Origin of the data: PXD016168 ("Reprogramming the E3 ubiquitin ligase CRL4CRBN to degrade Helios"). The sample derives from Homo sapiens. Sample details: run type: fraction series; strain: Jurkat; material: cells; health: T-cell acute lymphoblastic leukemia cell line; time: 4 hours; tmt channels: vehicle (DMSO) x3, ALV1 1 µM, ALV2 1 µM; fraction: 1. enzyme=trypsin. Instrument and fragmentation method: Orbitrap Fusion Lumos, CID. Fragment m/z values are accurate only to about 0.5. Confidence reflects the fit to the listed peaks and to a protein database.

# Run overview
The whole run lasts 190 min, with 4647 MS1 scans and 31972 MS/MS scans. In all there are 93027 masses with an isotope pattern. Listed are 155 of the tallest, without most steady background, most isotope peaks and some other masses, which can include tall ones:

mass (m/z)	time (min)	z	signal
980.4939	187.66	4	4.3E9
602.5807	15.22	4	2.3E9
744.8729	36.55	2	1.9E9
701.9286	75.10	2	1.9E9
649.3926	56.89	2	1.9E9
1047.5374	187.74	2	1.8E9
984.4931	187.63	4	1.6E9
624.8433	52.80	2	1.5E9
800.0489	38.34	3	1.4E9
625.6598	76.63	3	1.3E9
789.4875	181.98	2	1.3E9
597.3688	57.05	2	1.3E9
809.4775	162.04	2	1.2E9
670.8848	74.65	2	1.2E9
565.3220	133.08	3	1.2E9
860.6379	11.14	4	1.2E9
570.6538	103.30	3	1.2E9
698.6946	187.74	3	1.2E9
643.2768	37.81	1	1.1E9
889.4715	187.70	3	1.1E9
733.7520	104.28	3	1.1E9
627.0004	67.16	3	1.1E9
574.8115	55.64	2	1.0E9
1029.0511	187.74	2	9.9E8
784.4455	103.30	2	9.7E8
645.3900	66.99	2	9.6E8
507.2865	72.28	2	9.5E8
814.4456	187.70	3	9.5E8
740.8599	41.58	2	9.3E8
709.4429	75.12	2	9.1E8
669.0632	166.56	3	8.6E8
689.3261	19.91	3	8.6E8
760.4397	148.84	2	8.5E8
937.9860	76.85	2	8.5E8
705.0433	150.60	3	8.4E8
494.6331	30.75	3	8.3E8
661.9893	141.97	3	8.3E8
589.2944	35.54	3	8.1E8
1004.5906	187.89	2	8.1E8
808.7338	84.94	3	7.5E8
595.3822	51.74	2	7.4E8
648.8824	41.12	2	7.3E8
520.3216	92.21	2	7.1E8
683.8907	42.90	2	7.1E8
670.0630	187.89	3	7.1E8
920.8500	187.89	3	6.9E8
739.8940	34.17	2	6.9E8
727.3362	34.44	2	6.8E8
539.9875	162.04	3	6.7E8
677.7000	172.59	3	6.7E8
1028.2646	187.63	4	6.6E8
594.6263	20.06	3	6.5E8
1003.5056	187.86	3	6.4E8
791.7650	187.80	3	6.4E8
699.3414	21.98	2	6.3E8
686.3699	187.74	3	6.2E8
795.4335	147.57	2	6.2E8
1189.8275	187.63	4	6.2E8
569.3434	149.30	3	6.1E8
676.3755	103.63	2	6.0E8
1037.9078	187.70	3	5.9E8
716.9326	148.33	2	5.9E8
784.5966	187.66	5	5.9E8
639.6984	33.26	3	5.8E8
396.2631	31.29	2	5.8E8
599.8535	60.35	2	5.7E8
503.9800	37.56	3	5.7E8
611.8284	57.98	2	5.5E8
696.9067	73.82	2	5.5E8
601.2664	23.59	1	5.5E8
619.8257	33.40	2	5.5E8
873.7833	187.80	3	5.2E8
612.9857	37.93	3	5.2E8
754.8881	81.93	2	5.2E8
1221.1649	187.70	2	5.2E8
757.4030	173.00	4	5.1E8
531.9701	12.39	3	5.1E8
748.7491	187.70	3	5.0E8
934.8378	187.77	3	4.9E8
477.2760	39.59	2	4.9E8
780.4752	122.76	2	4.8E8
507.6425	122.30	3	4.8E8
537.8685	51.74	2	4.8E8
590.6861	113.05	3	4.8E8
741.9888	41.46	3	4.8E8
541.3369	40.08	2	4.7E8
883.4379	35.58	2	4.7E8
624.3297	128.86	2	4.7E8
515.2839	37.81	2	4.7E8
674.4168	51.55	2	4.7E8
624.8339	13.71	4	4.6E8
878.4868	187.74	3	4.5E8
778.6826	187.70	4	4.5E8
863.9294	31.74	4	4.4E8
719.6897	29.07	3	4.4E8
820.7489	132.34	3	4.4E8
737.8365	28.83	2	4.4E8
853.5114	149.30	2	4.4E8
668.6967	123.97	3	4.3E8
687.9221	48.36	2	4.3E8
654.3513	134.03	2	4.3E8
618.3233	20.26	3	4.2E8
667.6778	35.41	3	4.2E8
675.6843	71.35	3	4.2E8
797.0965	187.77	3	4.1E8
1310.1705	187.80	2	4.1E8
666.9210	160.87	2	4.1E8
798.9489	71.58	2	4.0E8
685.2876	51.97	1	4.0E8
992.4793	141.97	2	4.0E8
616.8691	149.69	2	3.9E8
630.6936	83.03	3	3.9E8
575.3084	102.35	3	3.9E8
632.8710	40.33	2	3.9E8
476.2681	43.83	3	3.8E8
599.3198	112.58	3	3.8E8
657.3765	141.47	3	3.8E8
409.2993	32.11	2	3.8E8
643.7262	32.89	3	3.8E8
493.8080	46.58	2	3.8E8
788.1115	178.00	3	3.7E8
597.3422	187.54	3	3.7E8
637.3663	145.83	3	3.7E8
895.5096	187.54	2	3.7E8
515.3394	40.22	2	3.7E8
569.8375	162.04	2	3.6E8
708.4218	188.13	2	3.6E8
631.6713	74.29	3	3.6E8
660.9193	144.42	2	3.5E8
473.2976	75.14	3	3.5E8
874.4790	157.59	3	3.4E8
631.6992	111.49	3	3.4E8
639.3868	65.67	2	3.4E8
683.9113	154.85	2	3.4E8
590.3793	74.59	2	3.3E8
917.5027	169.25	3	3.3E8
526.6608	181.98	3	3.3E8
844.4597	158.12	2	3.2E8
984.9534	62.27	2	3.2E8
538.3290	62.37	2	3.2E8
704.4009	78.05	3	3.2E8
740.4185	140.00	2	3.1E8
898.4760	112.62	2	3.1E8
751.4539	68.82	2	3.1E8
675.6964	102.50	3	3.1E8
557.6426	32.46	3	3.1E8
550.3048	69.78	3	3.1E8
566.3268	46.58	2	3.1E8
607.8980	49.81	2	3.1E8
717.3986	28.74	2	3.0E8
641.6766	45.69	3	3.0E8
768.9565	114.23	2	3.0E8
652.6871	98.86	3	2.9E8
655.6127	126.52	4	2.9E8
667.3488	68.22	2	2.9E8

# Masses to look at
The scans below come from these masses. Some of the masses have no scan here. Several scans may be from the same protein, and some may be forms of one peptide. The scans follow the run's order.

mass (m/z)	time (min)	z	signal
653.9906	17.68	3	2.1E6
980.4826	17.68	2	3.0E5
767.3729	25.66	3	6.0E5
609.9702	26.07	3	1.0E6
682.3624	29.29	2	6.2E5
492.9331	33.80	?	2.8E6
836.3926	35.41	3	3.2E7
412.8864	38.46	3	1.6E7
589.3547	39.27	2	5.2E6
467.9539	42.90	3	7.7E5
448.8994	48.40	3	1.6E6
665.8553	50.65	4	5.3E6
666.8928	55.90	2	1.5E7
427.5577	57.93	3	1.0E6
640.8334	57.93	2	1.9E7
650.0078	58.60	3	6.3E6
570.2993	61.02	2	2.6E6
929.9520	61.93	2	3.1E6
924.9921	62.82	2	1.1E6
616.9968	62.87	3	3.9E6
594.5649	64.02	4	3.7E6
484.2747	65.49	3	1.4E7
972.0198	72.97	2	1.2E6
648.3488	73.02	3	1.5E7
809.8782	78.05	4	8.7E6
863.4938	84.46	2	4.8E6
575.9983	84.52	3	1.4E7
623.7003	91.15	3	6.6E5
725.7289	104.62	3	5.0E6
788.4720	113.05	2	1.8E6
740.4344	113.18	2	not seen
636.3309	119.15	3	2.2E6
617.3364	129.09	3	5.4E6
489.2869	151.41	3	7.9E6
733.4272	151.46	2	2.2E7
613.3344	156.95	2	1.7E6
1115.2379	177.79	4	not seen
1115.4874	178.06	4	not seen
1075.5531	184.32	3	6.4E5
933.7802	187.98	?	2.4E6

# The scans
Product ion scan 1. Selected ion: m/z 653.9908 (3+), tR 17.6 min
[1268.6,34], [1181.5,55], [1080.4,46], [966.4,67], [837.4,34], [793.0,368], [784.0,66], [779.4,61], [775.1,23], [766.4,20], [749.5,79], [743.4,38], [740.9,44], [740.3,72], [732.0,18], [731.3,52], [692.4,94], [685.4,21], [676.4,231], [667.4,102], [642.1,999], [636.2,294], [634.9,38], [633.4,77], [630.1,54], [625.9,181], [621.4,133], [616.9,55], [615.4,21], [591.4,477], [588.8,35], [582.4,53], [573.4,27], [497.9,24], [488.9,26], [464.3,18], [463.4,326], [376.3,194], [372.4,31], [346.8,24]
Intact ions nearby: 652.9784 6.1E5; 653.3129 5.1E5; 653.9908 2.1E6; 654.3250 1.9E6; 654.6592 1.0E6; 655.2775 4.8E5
Ions assigned: y1 +K[TMT6plex] 376.3; y2 +S 463.4; y4 +TQ 692.4; y4^2 346.8; y5 +S 779.4; y7^2 +NT 497.9; b4 766.4; b5 +A 837.4; b6 +E 966.4; b7 +N 1080.4; b8 +T 1181.5; b9 +S 1268.6; b9^2 634.9; b10^2 +T 685.4; b11^2 +Q 749.5; b12^2 +S 793.0; y3-H2O 573.4; y7-H2O^2 488.9; y9-H2O^2 588.8; b8-H2O^2 582.4; b9-H2O^2 625.9; b10-H2O^2 676.4; b12-H2O^2 784.0; y3 or b8^2 591.4; y2 iso1 464.3
Possible peptides:
1. [TMT6plex]-EYEDAENTSTQSK[TMT6plex], 0.99
Protein: G kinase-anchoring protein 1 (GKAP1, Q5VSY0)

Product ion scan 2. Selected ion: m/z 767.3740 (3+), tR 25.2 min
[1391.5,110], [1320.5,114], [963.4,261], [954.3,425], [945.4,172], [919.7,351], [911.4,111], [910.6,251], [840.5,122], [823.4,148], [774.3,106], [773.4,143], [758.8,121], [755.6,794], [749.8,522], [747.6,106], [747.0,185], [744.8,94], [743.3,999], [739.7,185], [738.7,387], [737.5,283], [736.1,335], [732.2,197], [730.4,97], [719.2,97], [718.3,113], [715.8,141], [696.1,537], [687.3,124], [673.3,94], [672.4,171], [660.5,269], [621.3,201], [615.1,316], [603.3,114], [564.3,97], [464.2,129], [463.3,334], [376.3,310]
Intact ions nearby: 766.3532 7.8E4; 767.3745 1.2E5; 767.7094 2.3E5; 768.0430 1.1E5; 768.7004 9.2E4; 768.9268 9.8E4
Ions assigned: none made
Possible peptides: not identified

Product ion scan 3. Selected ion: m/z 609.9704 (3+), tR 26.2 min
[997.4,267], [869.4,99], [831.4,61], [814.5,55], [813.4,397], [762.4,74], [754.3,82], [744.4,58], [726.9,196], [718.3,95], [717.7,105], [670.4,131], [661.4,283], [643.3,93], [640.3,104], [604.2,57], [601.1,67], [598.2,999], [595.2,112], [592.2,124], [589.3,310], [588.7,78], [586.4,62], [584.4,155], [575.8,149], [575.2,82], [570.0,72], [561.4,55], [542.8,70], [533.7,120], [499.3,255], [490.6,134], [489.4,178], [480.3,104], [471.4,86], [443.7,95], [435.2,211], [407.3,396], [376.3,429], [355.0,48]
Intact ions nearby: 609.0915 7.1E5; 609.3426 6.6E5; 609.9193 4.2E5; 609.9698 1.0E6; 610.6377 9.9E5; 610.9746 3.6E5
Ions assigned: y1 +K[TMT6plex] 376.3; y2 +I 489.4; y4 +GD 661.4; y5 +T 762.4; y6 +S[Dehydrated] 831.4; y9^2 +NDQ 595.2; b3 +[TMT6plex]-SYC[Carbamidomethyl] 640.3; b4 +N 754.3; b5 +D 869.4; b5^2 435.2; b6 +Q 997.4; b6^2 499.3; b7^2 +S[Dehydrated] 533.7; b8^2 +T 584.4; b10^2 +GD 670.4; b11^2 +I 726.9; y4-H2O 643.3; y5-H2O 744.4; y6-H2O^2 407.3; y2-H2O or y7-H2O^2 471.4; b2 or y7^2 480.3
Possible peptides:
1. [TMT6plex]-SYC[Carbamidomethyl]NDQS[Dehydrated]TGDIK[TMT6plex], 0.60
2. [TMT6plex]-SYC[Carbamidomethyl]NDQST[Dehydrated]GDIK[TMT6plex], 0.30
Protein: Hypoxanthine-guanine phosphoribosyltransferase (HPRT1, P00492)

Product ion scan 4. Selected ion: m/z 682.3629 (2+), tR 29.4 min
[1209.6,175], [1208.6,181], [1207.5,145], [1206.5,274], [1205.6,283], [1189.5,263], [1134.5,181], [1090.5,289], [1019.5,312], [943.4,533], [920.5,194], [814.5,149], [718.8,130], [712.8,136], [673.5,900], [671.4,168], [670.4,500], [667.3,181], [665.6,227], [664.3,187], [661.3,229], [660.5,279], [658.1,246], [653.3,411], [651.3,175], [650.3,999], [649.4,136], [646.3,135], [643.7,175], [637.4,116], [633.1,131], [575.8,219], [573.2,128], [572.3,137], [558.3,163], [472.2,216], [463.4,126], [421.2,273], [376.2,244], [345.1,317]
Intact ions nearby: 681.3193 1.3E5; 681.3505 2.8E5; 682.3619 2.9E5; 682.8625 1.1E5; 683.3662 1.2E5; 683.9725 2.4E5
Ions assigned: y3 +FVR 421.2; y7 920.5; y8 +V 1019.5; b1 +[TMT6plex]-D 345.1; b3 +VN 558.3; b5 +QQ 814.5; b6 +E 943.4; b7 +F 1090.5; b8 +V 1189.5; precursor-H2O^2 673.5
Possible peptides:
1. [TMT6plex]-DVNQQEFVR, 0.99
Protein: Small ribosomal subunit protein eS19 (RPS19, P39019)

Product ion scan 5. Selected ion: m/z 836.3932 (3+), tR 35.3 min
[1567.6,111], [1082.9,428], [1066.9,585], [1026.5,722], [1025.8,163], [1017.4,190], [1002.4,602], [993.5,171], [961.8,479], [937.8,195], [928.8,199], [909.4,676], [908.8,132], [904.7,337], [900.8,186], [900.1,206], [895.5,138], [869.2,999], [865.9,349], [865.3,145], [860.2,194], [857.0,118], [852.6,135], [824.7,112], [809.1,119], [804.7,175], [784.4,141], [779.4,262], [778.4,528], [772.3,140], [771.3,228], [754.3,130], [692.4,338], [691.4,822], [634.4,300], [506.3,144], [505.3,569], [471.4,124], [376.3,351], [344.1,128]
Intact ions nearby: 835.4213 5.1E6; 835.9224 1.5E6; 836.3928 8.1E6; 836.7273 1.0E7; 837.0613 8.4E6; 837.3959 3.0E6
Ions assigned: y1 +K[TMT6plex] 376.3; y2 +E 505.3; y3 +E 634.4; y4 +G 691.4; y5 +S 778.4; y6^2 +Y 471.4; y13^2 869.2; y14^2 +A 904.7; y15^2 +N 961.8; y16^2 +E 1026.5; y17^2 +I 1082.9; b3 +DDI 344.1; b7 771.3; b15^2 865.3; b16^2 +S 909.4; b17^2 +G 937.8; b18^2 +E 1002.4; b19^2 +E 1066.9; y14-H2O^2 895.5; b16-H2O^2 900.1; b17-H2O^2 or b17-NH3^2 928.8; y16-NH3^2 or y16-H2O^2 1017.4; y2 iso1 506.3; y4 iso1 692.4; b7 iso1 772.3; y5 iso1 779.4
Possible peptides:
1. DDIIENAPTTHTEEYSGEEK[TMT6plex], 0.99
Protein: Protein arginine N-methyltransferase 5 (PRMT5, O14744)

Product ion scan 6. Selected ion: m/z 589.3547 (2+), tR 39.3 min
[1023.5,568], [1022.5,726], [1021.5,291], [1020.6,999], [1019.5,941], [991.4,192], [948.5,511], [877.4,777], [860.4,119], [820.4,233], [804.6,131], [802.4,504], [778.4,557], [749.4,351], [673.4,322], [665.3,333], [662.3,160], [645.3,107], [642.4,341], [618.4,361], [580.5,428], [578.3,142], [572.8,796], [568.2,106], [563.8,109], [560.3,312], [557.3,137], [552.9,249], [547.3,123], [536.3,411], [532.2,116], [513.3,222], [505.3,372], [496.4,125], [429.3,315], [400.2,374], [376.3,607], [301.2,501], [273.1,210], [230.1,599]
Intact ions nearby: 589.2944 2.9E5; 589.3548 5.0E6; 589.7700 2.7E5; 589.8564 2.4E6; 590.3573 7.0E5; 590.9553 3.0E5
Ions assigned: none made
Possible peptides: unassigned

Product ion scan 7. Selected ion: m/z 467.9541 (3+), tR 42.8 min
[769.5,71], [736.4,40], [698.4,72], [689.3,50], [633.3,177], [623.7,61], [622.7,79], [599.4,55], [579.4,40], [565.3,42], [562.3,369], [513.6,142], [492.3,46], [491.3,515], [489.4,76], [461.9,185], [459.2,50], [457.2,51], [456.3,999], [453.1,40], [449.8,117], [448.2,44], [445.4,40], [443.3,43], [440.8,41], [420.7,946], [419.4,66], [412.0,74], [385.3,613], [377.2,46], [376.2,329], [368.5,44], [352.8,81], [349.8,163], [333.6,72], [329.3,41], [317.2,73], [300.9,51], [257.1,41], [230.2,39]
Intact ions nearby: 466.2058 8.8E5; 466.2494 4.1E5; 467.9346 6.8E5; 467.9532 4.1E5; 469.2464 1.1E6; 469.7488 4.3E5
Ions assigned: y1 +K[TMT6plex] 376.2; y2 +N[Deamidated] 491.3; y3 +A 562.3; y4 +A 633.3; y4^2 317.2; y5^2 +A 352.8; b4 599.4; b5 +V 698.4; b5^2 349.8; b6 +A 769.5; b6^2 385.3; b7^2 +A 420.7; b8^2 +A 456.3; b9^2 +N[Deamidated] 513.6; a3 443.3; precursor-H2O^3 461.9; y1 iso1 377.2; y2 iso1 492.3
Possible peptides:
1. [TMT6plex]-IAGQVAAAN[Deamidated]K[TMT6plex], 0.99
Protein: Small ribosomal subunit protein eS19 (RPS19, P39019)

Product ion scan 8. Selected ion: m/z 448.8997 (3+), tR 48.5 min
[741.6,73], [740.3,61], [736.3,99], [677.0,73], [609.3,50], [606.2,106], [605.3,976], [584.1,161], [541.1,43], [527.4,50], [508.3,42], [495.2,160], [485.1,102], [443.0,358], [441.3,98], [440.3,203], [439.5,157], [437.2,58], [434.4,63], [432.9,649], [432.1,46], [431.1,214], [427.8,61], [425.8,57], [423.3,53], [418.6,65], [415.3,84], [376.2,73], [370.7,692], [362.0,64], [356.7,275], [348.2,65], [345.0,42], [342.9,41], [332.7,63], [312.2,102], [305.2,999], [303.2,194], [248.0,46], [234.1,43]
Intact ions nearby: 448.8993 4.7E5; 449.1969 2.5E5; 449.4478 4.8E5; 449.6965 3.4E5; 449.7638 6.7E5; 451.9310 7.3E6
Ions assigned: y3 +FWR 508.3; y4 +P 605.3; y4^2 303.2; y5 +M 736.3; y6^2 +N 425.8; b2 +[TMT6plex]-QH 495.2; b3 +N 609.3; b3^2 305.2; b4 +M 740.3; b4^2 370.7; precursor-H2O^3 443.0; y4 iso1 606.2
Possible peptides:
1. [TMT6plex]-QHNMPFWR, 0.95
Protein: Protein phosphatase EYA3 (EYA3, Q99504) (or a close relative)

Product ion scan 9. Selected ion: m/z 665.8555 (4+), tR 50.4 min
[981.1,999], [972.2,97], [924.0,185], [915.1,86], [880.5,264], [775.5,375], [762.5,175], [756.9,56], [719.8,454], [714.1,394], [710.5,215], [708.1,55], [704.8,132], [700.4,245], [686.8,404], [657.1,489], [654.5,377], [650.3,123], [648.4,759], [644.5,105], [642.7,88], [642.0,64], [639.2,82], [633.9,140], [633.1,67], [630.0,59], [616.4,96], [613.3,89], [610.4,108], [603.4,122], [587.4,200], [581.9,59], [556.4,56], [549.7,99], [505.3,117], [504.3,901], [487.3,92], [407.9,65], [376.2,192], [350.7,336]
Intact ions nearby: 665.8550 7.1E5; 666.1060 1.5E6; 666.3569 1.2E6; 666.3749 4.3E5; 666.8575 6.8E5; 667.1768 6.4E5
Ions assigned: y1 +K[TMT6plex] 376.2; y2 +Q 504.3; y3 +V 603.4; y4 +P 700.4; y4^2 350.7; y5^2 +N 407.9; y8^2 +PLS 556.4; b12^2 775.5; b13^3 +P 549.7; b14^2 +L 880.5; b14^3 587.4; b15^2 +S 924.0; b15^3 616.4; b16^2 +N 981.1; b16^3 654.5; b17^3 +P 686.8; b18^3 +V 719.8; b19^3 +Q 762.5; b15-H2O^2 915.1; b16-H2O^2 972.2; y2 iso1 505.3
Possible peptides:
1. [TMT6plex]-SSHAVC[Carbamidomethyl]NAQHDLPLSNPVQK[TMT6plex], 0.99
Protein: G kinase-anchoring protein 1 (GKAP1, Q5VSY0)

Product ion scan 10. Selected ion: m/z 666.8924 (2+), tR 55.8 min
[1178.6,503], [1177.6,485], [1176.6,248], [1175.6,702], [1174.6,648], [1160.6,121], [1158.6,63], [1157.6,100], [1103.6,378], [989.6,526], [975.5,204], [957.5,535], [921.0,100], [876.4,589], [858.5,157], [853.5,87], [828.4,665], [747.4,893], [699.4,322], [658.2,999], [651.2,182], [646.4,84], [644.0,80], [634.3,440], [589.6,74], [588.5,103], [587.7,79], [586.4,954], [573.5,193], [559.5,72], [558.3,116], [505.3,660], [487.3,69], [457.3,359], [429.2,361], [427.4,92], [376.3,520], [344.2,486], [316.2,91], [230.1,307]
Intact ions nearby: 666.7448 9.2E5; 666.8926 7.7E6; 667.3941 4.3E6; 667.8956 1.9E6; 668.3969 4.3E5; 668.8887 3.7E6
Ions assigned: y1 +K[TMT6plex] 376.3; y2 +E 505.3; y3 +E 634.3; y4 +L 747.4; y5 +E 876.4; y6 +L 989.6; b1 +[TMT6plex]-N 344.2; b2 +L 457.3; b3 +E 586.4; b4 +L 699.4; b5 +E 828.4; b6 +E 957.5; y2-H2O 487.3; y5-H2O 858.5; a1 316.2; a2 429.2; a3 558.3; precursor-H2O^2 658.2
Possible peptides:
1. [TMT6plex]-NLELEEK[TMT6plex], 0.99
Protein: TRAF3-interacting JNK-activating modulator (TRAF3IP3, Q9Y228)

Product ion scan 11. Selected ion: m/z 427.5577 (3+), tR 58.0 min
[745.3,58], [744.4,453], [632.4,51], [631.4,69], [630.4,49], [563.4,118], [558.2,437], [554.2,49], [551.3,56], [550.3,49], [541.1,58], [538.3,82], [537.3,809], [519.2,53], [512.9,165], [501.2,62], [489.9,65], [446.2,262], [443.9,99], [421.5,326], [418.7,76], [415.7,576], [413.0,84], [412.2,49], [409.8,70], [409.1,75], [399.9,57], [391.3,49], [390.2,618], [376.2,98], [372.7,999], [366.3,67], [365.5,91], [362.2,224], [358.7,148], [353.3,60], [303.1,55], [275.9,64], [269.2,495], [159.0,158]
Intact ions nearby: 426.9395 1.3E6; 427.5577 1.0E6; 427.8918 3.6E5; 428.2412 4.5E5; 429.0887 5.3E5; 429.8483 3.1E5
Ions assigned: y2 +QR 303.1; y3 +S 390.2; y4 +F 537.3; y4^2 269.2; y5^2 +W 362.2; b3 +[TMT6plex]-AEA 501.2; b4 +G 558.2; b5 +W 744.4; b5^2 372.7; b6^2 +F 446.2; b7^2 +S 489.9; b2-H2O 412.2; precursor-H2O^3 421.5; imm. W 159.0; y3 iso1 391.3; y4 iso1 538.3; b5 iso1 745.3
Possible peptides:
1. [TMT6plex]-AEAGWFSQR, 0.99
Protein: Nuclear pore complex protein Nup155 (NUP155, O75694)

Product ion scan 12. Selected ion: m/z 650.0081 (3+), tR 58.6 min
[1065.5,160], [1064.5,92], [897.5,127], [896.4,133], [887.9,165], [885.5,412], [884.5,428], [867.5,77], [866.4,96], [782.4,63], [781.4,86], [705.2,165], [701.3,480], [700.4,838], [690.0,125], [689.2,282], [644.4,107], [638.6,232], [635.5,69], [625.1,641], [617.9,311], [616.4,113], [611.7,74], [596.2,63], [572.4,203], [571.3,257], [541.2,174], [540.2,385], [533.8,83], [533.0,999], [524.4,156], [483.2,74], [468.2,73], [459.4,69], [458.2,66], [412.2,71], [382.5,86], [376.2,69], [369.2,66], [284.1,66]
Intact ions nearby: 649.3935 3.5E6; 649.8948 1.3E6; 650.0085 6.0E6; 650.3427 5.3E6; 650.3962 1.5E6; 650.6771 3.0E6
Ions assigned: y3 +GHR 369.2; y4 +N 483.2; y5 +G 540.2; y7 +QL 781.4; y8 +D 896.4; y10 +PA 1064.5; y10^2 533.0; y12^2 +PS 625.1; y13^2 +E 689.2; b2 +[TMT6plex]-DL 458.2; b3 +L 571.3; b4 +E 700.4; b6 +PS 884.5; b11^2 705.2; b15^2 887.9; y5 iso1 541.2; b4 iso1 701.3
Possible peptides:
1. [TMT6plex]-DLLEPSPADQLGNGHR, 0.99
Protein: Ankyrin repeat and LEM domain-containing protein 2 (ANKLE2, Q86XL3)

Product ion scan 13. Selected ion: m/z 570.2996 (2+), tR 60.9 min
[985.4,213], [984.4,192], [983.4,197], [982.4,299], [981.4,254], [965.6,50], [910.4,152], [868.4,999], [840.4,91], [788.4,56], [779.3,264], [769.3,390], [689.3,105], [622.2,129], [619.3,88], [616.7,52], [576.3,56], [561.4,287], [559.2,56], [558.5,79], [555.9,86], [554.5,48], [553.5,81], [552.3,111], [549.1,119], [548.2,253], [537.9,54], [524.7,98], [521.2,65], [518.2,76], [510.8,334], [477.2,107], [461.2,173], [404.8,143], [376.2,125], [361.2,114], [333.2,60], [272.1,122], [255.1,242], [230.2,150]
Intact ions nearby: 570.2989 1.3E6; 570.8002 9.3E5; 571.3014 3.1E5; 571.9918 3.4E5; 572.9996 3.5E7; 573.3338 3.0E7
Ions assigned: y2 +PR 272.1; y4 +FV 518.2; y5 +T 619.3; y6 +C[Carbamidomethyl] 779.3; b1 +[TMT6plex]-M 361.2; b2 +C[Carbamidomethyl] 521.2; b3 +T 622.2; b4 +F 769.3; b5 +V 868.4; b6 +P 965.6; y2-NH3 255.1; a1 333.2; a5 840.4; precursor-H2O^2 561.4
Possible peptides:
1. [TMT6plex]-MC[Carbamidomethyl]TFVPR, 0.99
Protein: EEF1A lysine methyltransferase 1 (EEF1AKMT1, Q8WVE0)

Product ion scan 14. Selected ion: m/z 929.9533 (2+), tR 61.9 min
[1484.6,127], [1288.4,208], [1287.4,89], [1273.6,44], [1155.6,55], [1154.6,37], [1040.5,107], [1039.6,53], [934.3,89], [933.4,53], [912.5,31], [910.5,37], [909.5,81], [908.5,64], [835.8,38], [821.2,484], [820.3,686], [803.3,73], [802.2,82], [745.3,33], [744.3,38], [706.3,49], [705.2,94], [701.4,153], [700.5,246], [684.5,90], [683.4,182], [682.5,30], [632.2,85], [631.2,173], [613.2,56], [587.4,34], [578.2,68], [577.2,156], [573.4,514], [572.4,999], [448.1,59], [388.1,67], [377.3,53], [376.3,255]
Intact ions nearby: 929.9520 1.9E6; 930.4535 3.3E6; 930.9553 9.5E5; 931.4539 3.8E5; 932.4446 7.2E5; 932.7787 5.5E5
Ions assigned: y1 +K[TMT6plex] 376.3; y3 +PV 572.4; y4 +Q 700.5; y7 +LPE 1039.6; y8 +D 1154.6; b3 +[Acetyl]-M[Oxidation]EE 448.1; b4 +E 577.2; b5 +Q 705.2; b6 +D 820.3; b7 +L 933.4; b10 +PEQ 1287.4; y4-H2O 682.5; y4-NH3 683.4; y6-H2O 908.5; y6-NH3 909.5; b6-H2O 802.2; y1 iso1 377.3; b4 iso1 578.2; y4-NH3 iso1 684.5; y6-NH3 iso1 910.5
Possible peptides:
1. [Acetyl]-M[Oxidation]EEEQDLPEQPVK[TMT6plex], 0.99
Protein: Protein phosphatase EYA3 (EYA3, Q99504)

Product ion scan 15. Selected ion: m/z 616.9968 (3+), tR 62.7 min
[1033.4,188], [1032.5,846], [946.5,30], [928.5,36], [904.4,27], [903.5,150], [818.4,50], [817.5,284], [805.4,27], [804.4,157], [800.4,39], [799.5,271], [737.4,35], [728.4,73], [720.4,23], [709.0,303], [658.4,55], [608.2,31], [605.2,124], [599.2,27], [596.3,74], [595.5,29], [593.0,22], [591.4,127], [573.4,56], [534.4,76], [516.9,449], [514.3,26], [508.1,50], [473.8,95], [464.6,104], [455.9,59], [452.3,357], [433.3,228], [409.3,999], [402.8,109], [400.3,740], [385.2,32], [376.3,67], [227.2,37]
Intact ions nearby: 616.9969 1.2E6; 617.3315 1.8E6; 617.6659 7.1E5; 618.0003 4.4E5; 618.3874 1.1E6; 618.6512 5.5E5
Ions assigned: y1 +K[TMT6plex] 376.3; y2 +G 433.3; y3 +T 534.4; y4 +G 591.4; y5 +E 720.4; y6 +P 817.5; y6^2 409.3; y7 +E 946.5; y7^2 473.8; b5 804.4; b5^2 402.8; b6 +V 903.5; b6^2 452.3; b7 +E 1032.5; b7^2 516.9; b11^2 709.0; b12^2 +G 737.4; y4-H2O 573.4; y6-H2O 799.5; y6-H2O^2 400.3; y7-H2O 928.5; y8-H2O^2 514.3; b12-H2O^2 728.4; b5 iso1 805.4; y6 iso1 818.4; b6 iso1 904.4; b7 iso1 1033.4
Possible peptides:
1. [TMT6plex]-SFPNEVEPEGTGK[TMT6plex], 0.99
Protein: TRAF3-interacting JNK-activating modulator (TRAF3IP3, Q9Y228)

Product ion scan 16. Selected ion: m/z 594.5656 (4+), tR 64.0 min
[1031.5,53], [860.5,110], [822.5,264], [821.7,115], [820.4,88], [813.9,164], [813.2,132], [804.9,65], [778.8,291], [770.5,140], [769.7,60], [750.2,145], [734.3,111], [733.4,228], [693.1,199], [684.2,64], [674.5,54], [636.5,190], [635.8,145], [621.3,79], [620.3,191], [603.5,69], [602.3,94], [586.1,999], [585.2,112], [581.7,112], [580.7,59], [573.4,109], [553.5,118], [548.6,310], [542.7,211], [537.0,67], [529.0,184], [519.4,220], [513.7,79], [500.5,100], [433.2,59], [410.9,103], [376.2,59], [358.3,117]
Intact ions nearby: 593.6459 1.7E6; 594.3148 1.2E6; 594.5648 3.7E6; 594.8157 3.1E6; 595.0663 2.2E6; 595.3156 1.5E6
Ions assigned: y1 +K[TMT6plex] 376.2; y6^2 529.0; y8^2 +TI 635.8; y9^2 +N 693.1; y10^2 +N 750.2; y10^3 500.5; y11^2 +G 778.8; y12^3 +S 548.6; y13^3 +L 586.1; b4 620.3; b5 +L 733.4; b6 +S 820.4; b6^2 410.9; b9^2 +GNN 553.5; b13^2 813.9; b4-H2O 602.3; b13-H2O^2 804.9; b3 or y11^3 519.4; b4 iso1 621.3; b5 iso1 734.3
Possible peptides:
1. [TMT6plex]-TGMTLSGNNTIC[Carbamidomethyl]FHHVK[TMT6plex], 0.99
Protein: ARL14 effector protein (ARL14EP, Q8N8R7)

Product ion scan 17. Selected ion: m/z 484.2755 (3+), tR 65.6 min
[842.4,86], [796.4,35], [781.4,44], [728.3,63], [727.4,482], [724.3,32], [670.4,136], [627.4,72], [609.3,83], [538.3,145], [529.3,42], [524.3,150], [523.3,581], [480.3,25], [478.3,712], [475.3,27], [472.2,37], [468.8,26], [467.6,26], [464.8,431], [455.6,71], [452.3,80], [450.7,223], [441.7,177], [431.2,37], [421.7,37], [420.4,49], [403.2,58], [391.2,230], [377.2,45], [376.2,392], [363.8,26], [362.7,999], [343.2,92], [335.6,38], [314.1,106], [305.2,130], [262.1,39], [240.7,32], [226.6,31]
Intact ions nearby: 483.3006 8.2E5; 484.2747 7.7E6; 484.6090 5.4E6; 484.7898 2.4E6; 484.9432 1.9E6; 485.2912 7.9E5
Ions assigned: y1 +K[TMT6plex] 376.2; y2 +F 523.3; y2^2 262.1; y3 +F 670.4; y3^2 335.6; y4 +G 727.4; y5 +N[Deamidated] 842.4; y5^2 421.7; b1 +[TMT6plex]-I 343.2; b2 +H 480.3; b2^2 240.7; b3 +E 609.3; b3^2 305.2; b4 +N[Deamidated] 724.3; b4^2 362.7; b5 +G 781.4; b5^2 391.2; b6^2 +F 464.8; b7^2 +F 538.3; b7-H2O^2 529.3; a2 452.3; precursor-H2O^3 478.3; y1 iso1 377.2; y2 iso1 524.3; y4 iso1 728.3
Possible peptides:
1. [TMT6plex]-IHEN[Deamidated]GFFK[TMT6plex], 0.99
Protein: tRNA N(3)-cytidine methyltransferase METTL2A (METTL2A, Q96IZ6) (or a close relative)

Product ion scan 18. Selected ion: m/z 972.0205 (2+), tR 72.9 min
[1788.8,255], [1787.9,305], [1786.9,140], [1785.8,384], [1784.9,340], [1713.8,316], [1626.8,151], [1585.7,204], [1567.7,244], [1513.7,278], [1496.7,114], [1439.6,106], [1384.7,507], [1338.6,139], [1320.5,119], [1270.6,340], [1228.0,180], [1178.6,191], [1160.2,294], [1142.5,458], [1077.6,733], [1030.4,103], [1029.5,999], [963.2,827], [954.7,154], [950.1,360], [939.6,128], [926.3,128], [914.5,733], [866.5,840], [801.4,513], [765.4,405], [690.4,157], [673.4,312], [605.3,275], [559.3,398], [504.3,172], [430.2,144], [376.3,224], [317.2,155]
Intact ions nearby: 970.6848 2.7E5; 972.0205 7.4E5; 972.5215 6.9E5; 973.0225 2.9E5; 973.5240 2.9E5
Ions assigned: y1 +K[TMT6plex] 376.3; y2 +Q 504.3; y3 +T 605.3; y4 +C[Carbamidomethyl] 765.4; y5 +T 866.5; y6 +Y 1029.5; y7 +L 1142.5; y8 +Q 1270.6; y9 +N 1384.7; y10 +E 1513.7; y11 +L 1626.8; b1 +[TMT6plex]-S 317.2; b2 +L 430.2; b3 +E 559.3; b4 +N 673.4; b5 +Q 801.4; b6 +L 914.5; b7 +Y 1077.6; b8 +T 1178.6; b9 +C[Carbamidomethyl] 1338.6; b10 +T 1439.6; b11 +Q 1567.7; y10-NH3 1496.7; b9-H2O 1320.5; precursor-H2O^2 963.2; y6 iso1 1030.4
Possible peptides:
1. [TMT6plex]-SLENQLYTC[Carbamidomethyl]TQK[TMT6plex], 0.99
Protein: TRAF3-interacting JNK-activating modulator (TRAF3IP3, Q9Y228)

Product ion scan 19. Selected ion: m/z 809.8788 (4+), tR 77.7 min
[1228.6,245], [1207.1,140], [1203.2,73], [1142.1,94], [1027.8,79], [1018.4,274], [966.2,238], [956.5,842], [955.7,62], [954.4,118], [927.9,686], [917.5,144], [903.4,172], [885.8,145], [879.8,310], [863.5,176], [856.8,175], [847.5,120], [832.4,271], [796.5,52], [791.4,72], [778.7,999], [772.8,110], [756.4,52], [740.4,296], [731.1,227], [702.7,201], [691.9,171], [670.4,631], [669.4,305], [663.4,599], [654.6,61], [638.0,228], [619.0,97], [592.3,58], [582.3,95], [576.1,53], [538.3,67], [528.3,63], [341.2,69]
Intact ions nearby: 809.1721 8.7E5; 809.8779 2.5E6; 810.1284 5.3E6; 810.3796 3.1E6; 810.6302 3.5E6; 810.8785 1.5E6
Ions assigned: y3 +GQH 341.2; y5 +IQ 582.3; y6 +S 669.4; y7 +Y 832.4; y8 +A 903.4; y9 +D 1018.4; y11 +PL 1228.6; y13^2 +GP 691.9; y14^2 +E 756.4; y21^2 1142.1; b3 +[TMT6plex]-C[Carbamidomethyl]SD 592.3; b6 +AAG 791.4; b7 +Y 954.4; b14^2 863.5; b14^3 576.1; b15^2 +E 927.9; b15^3 619.0; b16^2 +G 956.5; b16^3 638.0; b17^3 +P 670.4; b18^3 +P 702.7; b20^3 +LD 778.7; b21^2 +A 1203.2; b22^3 +Y 856.8; b23^3 +S 885.8; b25^3 +IQ 966.2; b27^3 +GQ 1027.8; b4 or y12^2 663.4; b19^3 or b12-H2O^2 740.4
Possible peptides:
1. [TMT6plex]-C[Carbamidomethyl]SDAAGYPHATHDLEGPPLDAYSIQGQH, 0.99
Protein: Poly(rC)-binding protein 1 (PCBP1, Q15365)

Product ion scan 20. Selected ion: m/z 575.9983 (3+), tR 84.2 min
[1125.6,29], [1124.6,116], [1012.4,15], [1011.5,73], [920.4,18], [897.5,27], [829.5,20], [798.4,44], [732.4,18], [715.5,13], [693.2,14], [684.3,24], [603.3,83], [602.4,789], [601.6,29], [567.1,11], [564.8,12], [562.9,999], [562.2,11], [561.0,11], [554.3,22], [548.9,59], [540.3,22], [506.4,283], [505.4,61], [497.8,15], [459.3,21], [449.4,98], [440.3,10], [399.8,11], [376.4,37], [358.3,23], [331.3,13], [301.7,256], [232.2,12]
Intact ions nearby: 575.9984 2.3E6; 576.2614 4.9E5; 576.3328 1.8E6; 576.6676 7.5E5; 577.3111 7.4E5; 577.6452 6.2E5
Ions assigned: y1 +K[TMT6plex] 376.4; y2 +E 505.4; y3 +P 602.4; y3^2 301.7; y4 +I 715.5; y5 +N 829.5; b5 798.4; b6 +V 897.5; b6^2 449.4; b7 +N 1011.5; b7^2 506.4; b8 +I 1124.6; b8^2 562.9; y3 iso1 603.3; b7 iso1 1012.4; b8 iso1 1125.6
Possible peptides:
1. [TMT6plex]-EEPVNVNIPEK[TMT6plex], 0.99
Protein: Lysine-specific demethylase RSBN1L (RSBN1L, Q6PCB5)

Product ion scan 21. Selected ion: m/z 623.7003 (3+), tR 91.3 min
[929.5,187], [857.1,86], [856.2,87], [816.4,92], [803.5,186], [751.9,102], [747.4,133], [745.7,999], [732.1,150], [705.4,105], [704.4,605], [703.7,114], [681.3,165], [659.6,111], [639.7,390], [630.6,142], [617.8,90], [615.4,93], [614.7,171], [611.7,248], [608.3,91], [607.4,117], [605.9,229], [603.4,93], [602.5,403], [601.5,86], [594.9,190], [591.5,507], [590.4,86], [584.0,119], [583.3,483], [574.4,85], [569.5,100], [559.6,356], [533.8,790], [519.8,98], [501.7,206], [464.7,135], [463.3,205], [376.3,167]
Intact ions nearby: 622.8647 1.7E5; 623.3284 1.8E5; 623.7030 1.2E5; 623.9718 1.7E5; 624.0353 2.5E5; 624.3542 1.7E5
Ions assigned: y1 +K[TMT6plex] 376.3; y2 +S 463.3; y4 +LQ 704.4; y5 +V 803.5; y8^2 +QLH 591.5; b5 816.4; b6 +L 929.5; b7^2 +H 533.8; b9^2 +VL 639.7; b11^2 +QS 747.4; b8^2 or b3-H2O 583.3; precursor-H2O^3 617.8; y4 iso1 705.4
Possible peptides:
1. [TMT6plex]-ELESQLHVLQSK[TMT6plex], 0.99
Protein: TRAF3-interacting JNK-activating modulator (TRAF3IP3, Q9Y228)

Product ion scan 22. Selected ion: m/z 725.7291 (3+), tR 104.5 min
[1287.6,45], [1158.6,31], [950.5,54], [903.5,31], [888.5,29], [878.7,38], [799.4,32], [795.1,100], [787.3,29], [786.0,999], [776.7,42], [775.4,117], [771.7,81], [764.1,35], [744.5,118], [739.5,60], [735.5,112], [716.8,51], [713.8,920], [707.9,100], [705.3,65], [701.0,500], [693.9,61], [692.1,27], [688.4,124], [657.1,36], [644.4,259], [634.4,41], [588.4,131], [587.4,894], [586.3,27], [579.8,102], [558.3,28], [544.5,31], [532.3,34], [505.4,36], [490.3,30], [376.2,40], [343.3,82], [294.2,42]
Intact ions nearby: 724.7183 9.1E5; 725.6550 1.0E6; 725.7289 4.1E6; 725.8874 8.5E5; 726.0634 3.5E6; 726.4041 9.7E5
Ions assigned: y1 +K[TMT6plex] 376.2; y3 +GG 490.3; y4 +P 587.4; y4^2 294.2; y5 +T 688.4; y6 +S 775.4; y7 +L 888.5; b1 +[TMT6plex]-L 343.3; b5 787.3; b9^2 544.5; b10 +A 1158.6; b10^2 579.8; b11 +E 1287.6; b11^2 644.4; b12^2 +L 701.0; b13^2 +S 744.5; b14^2 +T 795.1; b12-H2O^2 692.1; b13-H2O^2 735.5; b14-H2O^2 786.0; y4 iso1 588.4
Possible peptides:
1. [TMT6plex]-LPPYSAGDGAELSTPGGK[TMT6plex], 0.99
Protein: Ribosomal oxygenase 2 (RIOX2, Q8IUF8)

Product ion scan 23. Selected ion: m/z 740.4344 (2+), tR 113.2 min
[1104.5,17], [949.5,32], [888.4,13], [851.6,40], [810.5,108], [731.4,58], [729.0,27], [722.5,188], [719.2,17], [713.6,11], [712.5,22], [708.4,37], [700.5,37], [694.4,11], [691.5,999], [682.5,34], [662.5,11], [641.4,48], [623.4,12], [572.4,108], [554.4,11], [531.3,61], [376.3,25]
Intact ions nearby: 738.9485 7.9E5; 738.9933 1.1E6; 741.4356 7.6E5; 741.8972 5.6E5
Ions assigned: y1 +K[TMT6plex] 376.3; y3 +PV 572.4; y6 +PLS[Phospho] 949.5; b3 +[TMT6plex]-TSL 531.3; y3-H2O 554.4; y4-H3PO4 641.4; y4-NH3 722.5; y6-H3PO4 851.6; b6-H3PO4 810.5; precursor-H3PO4^2 691.5; precursor-H2O^2 731.4
Possible peptides:
1. [TMT6plex]-TSLPLS[Phospho]PVK[TMT6plex], 0.95
Protein: Ankyrin repeat and LEM domain-containing protein 2 (ANKLE2, Q86XL3)

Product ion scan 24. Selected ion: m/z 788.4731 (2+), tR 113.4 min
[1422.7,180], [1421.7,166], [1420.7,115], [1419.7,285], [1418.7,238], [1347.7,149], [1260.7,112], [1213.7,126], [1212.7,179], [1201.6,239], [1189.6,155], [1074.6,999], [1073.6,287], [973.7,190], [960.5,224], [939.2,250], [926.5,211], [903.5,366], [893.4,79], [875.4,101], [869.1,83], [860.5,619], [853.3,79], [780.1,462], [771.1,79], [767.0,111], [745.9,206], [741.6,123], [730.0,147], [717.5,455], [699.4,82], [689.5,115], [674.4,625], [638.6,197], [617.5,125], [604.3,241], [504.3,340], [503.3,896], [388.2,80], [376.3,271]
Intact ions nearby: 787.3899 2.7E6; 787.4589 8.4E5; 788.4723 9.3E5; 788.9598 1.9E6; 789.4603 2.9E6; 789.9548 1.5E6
Ions assigned: y1 +K[TMT6plex] 376.3; y4 +NAL 674.4; y8 1073.6; b2 +[TMT6plex]-SW 503.3; b2 iso1 504.3
Possible peptides:
1. [TMT6plex]-SWSGVRNALK[TMT6plex], 0.50
Protein: Isoform 8 of DNA repair protein RAD51 homolog 4 (RAD51D, O75771-8), if the peptide is right

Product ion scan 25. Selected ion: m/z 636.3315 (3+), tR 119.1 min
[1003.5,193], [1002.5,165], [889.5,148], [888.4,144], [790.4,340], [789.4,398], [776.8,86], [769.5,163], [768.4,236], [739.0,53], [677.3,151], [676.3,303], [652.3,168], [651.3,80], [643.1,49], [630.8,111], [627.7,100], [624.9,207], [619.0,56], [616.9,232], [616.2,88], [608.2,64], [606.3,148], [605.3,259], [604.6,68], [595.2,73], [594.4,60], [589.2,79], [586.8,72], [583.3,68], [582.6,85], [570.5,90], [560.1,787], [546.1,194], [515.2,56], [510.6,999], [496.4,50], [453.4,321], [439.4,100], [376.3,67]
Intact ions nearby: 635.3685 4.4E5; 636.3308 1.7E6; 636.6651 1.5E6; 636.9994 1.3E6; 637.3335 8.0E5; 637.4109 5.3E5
Ions assigned: y4 589.2; y5 +S 676.3; y6 +L 789.4; y7 +V 888.4; y8 +N 1002.5; y9^2 +H 570.5; b3 +[TMT6plex]-VFE 605.3; b4 +Y 768.4; b5^2 +H 453.4; b6^2 +N 510.6; b7^2 +V 560.1; b8^2 +L 616.2; y5 iso1 677.3
Possible peptides:
1. [TMT6plex]-VFEYHNVLSNWNR, 0.99
Protein: Amyloid protein-binding protein 2 (APPBP2, Q92624)

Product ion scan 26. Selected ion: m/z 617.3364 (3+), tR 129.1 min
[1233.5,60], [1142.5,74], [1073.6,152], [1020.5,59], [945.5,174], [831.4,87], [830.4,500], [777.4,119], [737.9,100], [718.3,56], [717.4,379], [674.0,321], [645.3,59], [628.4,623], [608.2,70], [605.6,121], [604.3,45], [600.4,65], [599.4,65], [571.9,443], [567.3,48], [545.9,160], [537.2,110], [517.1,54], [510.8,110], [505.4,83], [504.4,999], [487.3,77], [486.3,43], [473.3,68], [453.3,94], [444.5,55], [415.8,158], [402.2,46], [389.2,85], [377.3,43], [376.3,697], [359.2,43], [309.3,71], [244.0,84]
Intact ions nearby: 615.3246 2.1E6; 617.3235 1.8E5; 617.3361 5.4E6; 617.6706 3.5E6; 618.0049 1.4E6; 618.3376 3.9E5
Ions assigned: y1 +K[TMT6plex] 376.3; y2 +Q 504.4; y3^2 +L 309.3; y4 +C[Carbamidomethyl] 777.4; y4^2 389.2; y5^2 +Q 453.3; y6 +D 1020.5; y6^2 510.8; y7^2 +I 567.3; b3 +[TMT6plex]-MEN 604.3; b4 +I 717.4; b5 +I 830.4; b5^2 415.8; b6 +D 945.5; b6^2 473.3; b7 +Q 1073.6; b7^2 537.2; b8 +C[Carbamidomethyl] 1233.5; b9^2 +L 674.0; b10^2 +Q 737.9; y2-H2O 486.3; y2-NH3 487.3; y3-H2O 599.4; b8-H2O^2 608.2; y1 iso1 377.3; y2 iso1 505.4; b4 iso1 718.3; b5 iso1 831.4
Possible peptides:
1. [TMT6plex]-MENIIDQC[Carbamidomethyl]LQK[TMT6plex], 0.99
Protein: Anaphase-promoting complex subunit 4 (ANAPC4, Q9UJX5)

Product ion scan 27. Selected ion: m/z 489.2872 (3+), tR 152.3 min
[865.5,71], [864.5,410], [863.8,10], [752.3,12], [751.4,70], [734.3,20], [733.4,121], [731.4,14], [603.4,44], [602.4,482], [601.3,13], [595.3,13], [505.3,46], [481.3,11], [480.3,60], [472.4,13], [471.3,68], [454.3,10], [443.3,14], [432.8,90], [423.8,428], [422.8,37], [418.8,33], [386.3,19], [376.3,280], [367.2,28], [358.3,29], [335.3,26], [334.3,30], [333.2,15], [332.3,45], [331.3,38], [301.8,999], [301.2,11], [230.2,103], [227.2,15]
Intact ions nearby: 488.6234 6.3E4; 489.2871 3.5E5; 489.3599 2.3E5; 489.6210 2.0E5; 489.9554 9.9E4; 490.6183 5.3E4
Ions assigned: y1 +K[TMT6plex] 376.3; y2 +E 505.3; y3 +P 602.4; y3^2 301.8; b1 +[TMT6plex]-T 331.3; b4 +WFS 751.4; b5 +I 864.5; b5^2 432.8; b4-H2O 733.4; b4-H2O^2 367.2; b5-H2O^2 423.8; y3 iso1 603.4; b4-H2O iso1 734.3; b4 iso1 752.3; b5 iso1 865.5
Possible peptides:
1. [TMT6plex]-TWFSIPEK[TMT6plex], 0.99
Protein: Dihydrofolate reductase (DHFR, P00374) (or a close relative)

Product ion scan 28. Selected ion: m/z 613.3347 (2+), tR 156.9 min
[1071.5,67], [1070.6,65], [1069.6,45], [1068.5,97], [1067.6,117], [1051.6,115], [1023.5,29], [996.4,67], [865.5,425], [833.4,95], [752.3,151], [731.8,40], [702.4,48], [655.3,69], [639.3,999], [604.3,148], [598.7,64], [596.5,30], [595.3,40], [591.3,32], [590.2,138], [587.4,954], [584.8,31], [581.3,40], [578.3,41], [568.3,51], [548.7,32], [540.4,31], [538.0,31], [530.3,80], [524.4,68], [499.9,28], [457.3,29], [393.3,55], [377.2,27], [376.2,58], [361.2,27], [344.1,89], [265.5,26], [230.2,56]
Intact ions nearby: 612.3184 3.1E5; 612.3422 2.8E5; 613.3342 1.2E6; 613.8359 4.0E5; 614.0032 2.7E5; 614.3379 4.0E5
Ions assigned: y2 +WR 361.2; y4 +LL 587.4; y5 +D 702.4; y6 +M 833.4; b1 +[TMT6plex]-Y 393.3; b2 +M 524.4; b3 +D 639.3; b4 +L 752.3; b5 +L 865.5; b6 +W 1051.6; y2-NH3 344.1; y3-NH3 457.3; a6 1023.5; precursor-H2O^2 604.3
Possible peptides:
1. [TMT6plex]-YMDLLWR, 0.99
Protein: Nuclear pore complex protein Nup155 (NUP155, O75694)

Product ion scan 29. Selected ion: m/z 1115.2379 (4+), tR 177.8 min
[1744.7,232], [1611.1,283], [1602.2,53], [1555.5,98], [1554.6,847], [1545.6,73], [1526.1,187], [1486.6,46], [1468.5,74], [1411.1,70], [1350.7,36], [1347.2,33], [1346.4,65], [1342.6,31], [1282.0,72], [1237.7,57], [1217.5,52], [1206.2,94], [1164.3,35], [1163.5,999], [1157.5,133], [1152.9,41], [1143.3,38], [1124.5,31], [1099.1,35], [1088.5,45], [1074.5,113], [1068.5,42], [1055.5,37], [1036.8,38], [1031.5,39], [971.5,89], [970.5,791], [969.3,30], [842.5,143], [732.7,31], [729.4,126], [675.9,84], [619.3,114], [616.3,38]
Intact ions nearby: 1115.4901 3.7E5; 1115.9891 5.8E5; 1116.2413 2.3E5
Ions assigned: y9 1074.5; y18^2 1088.5; y19^2 +E 1152.9; y20^2 +E 1217.5; y21^2 +E 1282.0; y22^2 +E 1346.4; y23^2 +E 1411.1; y24^2 +D 1468.5; y25^2 +D 1526.1; y26^2 +G 1554.6; y26^3 1036.8; y27^2 +L 1611.1; y30^2 +PGI 1744.7; y30^3 1163.5; y31^3 +Q 1206.2; b3 +[TMT6plex]-EQE 616.3; b5 +LL 842.5; b6 +Q 970.5; b8 +PG 1124.5; b9 +I 1237.7; b9^2 619.3; b10 +L 1350.7; b10^2 675.9; y26-H2O^2 1545.6; y27-H2O^2 1602.2; y6 or b4 729.4; b6 iso1 971.5
Possible peptides:
1. [TMT6plex]-EQELLQPGILGDDEEEEEEEEEVEEDLETDGHC[Carbamidomethyl]AER, 0.90
Protein: Phosphoinositide 3-kinase regulatory subunit 5 (PIK3R5, Q8WYR1)

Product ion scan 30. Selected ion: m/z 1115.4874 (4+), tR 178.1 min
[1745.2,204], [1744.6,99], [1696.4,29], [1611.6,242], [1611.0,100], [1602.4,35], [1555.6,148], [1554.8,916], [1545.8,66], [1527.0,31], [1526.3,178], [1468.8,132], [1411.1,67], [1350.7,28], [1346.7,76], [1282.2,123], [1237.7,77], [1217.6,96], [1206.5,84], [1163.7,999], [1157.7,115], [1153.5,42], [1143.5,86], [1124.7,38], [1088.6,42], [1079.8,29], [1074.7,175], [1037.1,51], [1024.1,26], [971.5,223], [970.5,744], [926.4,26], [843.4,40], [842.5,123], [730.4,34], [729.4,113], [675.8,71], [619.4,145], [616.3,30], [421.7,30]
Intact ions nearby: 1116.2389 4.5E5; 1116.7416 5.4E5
Ions assigned: y17^2 1024.1; y18^2 +E 1088.6; y20^2 +EE 1217.6; y21^2 +E 1282.2; y22^2 +E 1346.7; y23^2 +E 1411.1; y24^2 +D 1468.8; y25^2 +D 1526.3; y26^2 +G 1554.8; y26^3 1037.1; y27^2 +L 1611.6; y27^3 1074.7; y29^2 +GI 1696.4; y30^2 +P 1745.2; y30^3 1163.7; b3 +[TMT6plex]-EQE 616.3; b5 +LL 842.5; b6 +Q 970.5; b8 +PG 1124.7; b9 +I 1237.7; b9^2 619.4; b10 +L 1350.7; b4 or y6 729.4; b19^2 or y31^3 1206.5; b5 iso1 843.4; b6 iso1 971.5
Possible peptides:
1. [TMT6plex]-EQELLQPGILGDDEEEEEEEEEVEEDLETDGHC[Carbamidomethyl]AER at M+1, 0.90
Protein: Phosphoinositide 3-kinase regulatory subunit 5 (PIK3R5, Q8WYR1)

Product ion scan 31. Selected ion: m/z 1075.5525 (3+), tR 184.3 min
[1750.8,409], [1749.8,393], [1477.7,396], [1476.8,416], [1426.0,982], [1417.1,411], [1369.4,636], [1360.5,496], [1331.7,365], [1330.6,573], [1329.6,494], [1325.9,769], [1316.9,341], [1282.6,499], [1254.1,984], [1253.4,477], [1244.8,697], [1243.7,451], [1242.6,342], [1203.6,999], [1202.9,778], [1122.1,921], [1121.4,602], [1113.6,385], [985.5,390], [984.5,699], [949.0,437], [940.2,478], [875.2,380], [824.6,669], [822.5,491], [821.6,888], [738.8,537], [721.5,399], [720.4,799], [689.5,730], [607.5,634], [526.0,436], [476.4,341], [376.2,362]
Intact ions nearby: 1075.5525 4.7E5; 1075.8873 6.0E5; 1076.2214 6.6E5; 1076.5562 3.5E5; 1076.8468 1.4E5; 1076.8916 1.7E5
Ions assigned: y1 +K[TMT6plex] 376.2; y5 720.4; y6 +T 821.6; y7 +Y 984.5; y8 +E 1113.6; y9 +E 1242.6; y10 +S 1329.6; y11 +F 1476.8; y14 +GDT 1749.8; b7^2 476.4; b8^2 +V 526.0; b9^2 +Y 607.5; b13^2 824.6; b18^2 1121.4; b19^2 +Y 1202.9; b20^2 +T 1253.4; y11^2 or b11^2 738.8; b14^2 or y14^2 875.2; y5 iso1 721.5; y6 iso1 822.5; y7 iso1 985.5; y11 iso1 1477.7; y14 iso1 1750.8
Possible peptides:
1. [TMT6plex]-VTDHLGVVYYVGDTFSEEYTGSSLK[TMT6plex], 0.99
Protein: DnaJ homolog subfamily B member 12 (DNAJB12, Q9NXW2)

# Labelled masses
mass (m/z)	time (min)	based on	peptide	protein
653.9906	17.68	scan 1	[TMT6plex]-EYEDAENTSTQSK[TMT6plex]	GKAP1
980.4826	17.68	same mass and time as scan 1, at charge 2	[TMT6plex]-EYEDAENTSTQSK[TMT6plex]	GKAP1
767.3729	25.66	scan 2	not assigned	-
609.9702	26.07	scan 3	[TMT6plex]-SYC[Carbamidomethyl]NDQS[Dehydrated]TGDIK[TMT6plex] (site uncertain)	HPRT1
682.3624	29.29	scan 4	[TMT6plex]-DVNQQEFVR	RPS19
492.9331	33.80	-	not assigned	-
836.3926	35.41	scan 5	DDIIENAPTTHTEEYSGEEK[TMT6plex]	PRMT5
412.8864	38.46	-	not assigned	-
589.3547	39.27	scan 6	not assigned	-
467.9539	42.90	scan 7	[TMT6plex]-IAGQVAAAN[Deamidated]K[TMT6plex]	RPS19
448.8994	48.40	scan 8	[TMT6plex]-QHNMPFWR	EYA3 (or a close relative)
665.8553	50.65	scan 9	[TMT6plex]-SSHAVC[Carbamidomethyl]NAQHDLPLSNPVQK[TMT6plex]	GKAP1
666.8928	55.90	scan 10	[TMT6plex]-NLELEEK[TMT6plex]	TRAF3IP3
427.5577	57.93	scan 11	[TMT6plex]-AEAGWFSQR	NUP155
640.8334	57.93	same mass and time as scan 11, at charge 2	[TMT6plex]-AEAGWFSQR	NUP155
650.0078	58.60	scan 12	[TMT6plex]-DLLEPSPADQLGNGHR	ANKLE2
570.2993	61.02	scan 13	[TMT6plex]-MC[Carbamidomethyl]TFVPR	EEF1AKMT1
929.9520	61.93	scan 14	[Acetyl]-M[Oxidation]EEEQDLPEQPVK[TMT6plex]	EYA3
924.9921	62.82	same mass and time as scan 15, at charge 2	[TMT6plex]-SFPNEVEPEGTGK[TMT6plex]	TRAF3IP3
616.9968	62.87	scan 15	[TMT6plex]-SFPNEVEPEGTGK[TMT6plex]	TRAF3IP3
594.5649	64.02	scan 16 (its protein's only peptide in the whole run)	[TMT6plex]-TGMTLSGNNTIC[Carbamidomethyl]FHHVK[TMT6plex]	ARL14EP (rests on one peptide)
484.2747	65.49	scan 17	[TMT6plex]-IHEN[Deamidated]GFFK[TMT6plex]	METTL2A (or a close relative)
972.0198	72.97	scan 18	[TMT6plex]-SLENQLYTC[Carbamidomethyl]TQK[TMT6plex]	TRAF3IP3
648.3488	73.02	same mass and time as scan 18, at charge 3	[TMT6plex]-SLENQLYTC[Carbamidomethyl]TQK[TMT6plex]	TRAF3IP3
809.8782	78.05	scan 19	[TMT6plex]-C[Carbamidomethyl]SDAAGYPHATHDLEGPPLDAYSIQGQH	PCBP1
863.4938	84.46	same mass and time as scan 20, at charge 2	[TMT6plex]-EEPVNVNIPEK[TMT6plex]	RSBN1L
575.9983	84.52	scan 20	[TMT6plex]-EEPVNVNIPEK[TMT6plex]	RSBN1L
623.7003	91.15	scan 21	[TMT6plex]-ELESQLHVLQSK[TMT6plex]	TRAF3IP3
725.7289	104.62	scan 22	[TMT6plex]-LPPYSAGDGAELSTPGGK[TMT6plex]	RIOX2
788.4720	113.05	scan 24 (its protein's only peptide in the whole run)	[TMT6plex]-SWSGVRNALK[TMT6plex] (uncertain)	RAD51D, if the peptide is right (rests on one peptide)
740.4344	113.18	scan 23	[TMT6plex]-TSLPLS[Phospho]PVK[TMT6plex]	ANKLE2
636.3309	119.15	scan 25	[TMT6plex]-VFEYHNVLSNWNR	APPBP2
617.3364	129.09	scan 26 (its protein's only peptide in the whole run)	[TMT6plex]-MENIIDQC[Carbamidomethyl]LQK[TMT6plex]	ANAPC4 (rests on one peptide)
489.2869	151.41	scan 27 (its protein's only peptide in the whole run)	[TMT6plex]-TWFSIPEK[TMT6plex]	DHFR (or a close relative) (rests on one peptide)
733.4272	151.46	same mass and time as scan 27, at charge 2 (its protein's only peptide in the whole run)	[TMT6plex]-TWFSIPEK[TMT6plex]	DHFR (or a close relative) (rests on one peptide)
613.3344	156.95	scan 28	[TMT6plex]-YMDLLWR	NUP155
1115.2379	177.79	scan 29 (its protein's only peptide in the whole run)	[TMT6plex]-EQELLQPGILGDDEEEEEEEEEVEEDLETDGHC[Carbamidomethyl]AER	PIK3R5 (rests on one peptide)
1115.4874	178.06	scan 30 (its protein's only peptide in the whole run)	[TMT6plex]-EQELLQPGILGDDEEEEEEEEEVEEDLETDGHC[Carbamidomethyl]AER at M+1	PIK3R5 (rests on one peptide)
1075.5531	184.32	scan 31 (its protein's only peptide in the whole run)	[TMT6plex]-VTDHLGVVYYVGDTFSEEYTGSSLK[TMT6plex]	DNAJB12 (rests on one peptide)
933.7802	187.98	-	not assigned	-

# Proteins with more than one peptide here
- Scans 1 and 9: 2 peptides of G kinase-anchoring protein 1 (GKAP1, Q5VSY0). These scans cover residues 85-104 and 147-159 of its 366 residues.
- Scans 4 and 7: 2 peptides of Small ribosomal subunit protein eS19 (RPS19, P39019). These scans cover residues 8-16 and 134-143 of its 145 residues.
- Scans 8 and 14: 2 peptides of Protein phosphatase EYA3 (EYA3, Q99504). These scans cover residues 1-13 and 547-554 of its 573 residues. 1 of the peptides could also come from a close relative.
- Scans 10, 15, 18 and 21: 4 peptides of TRAF3-interacting JNK-activating modulator (TRAF3IP3, Q9Y228). These scans cover residues 70-76, 248-259, 338-349 and 448-460 of its 551 residues.
- Scans 11 and 28: 2 peptides of Nuclear pore complex protein Nup155 (NUP155, O75694). These scans cover residues 242-250 and 1077-1083 of its 1391 residues.
- Scans 12 and 23: 2 peptides of Ankyrin repeat and LEM domain-containing protein 2 (ANKLE2, Q86XL3). These scans cover residues 263-271 and 773-788 of its 938 residues.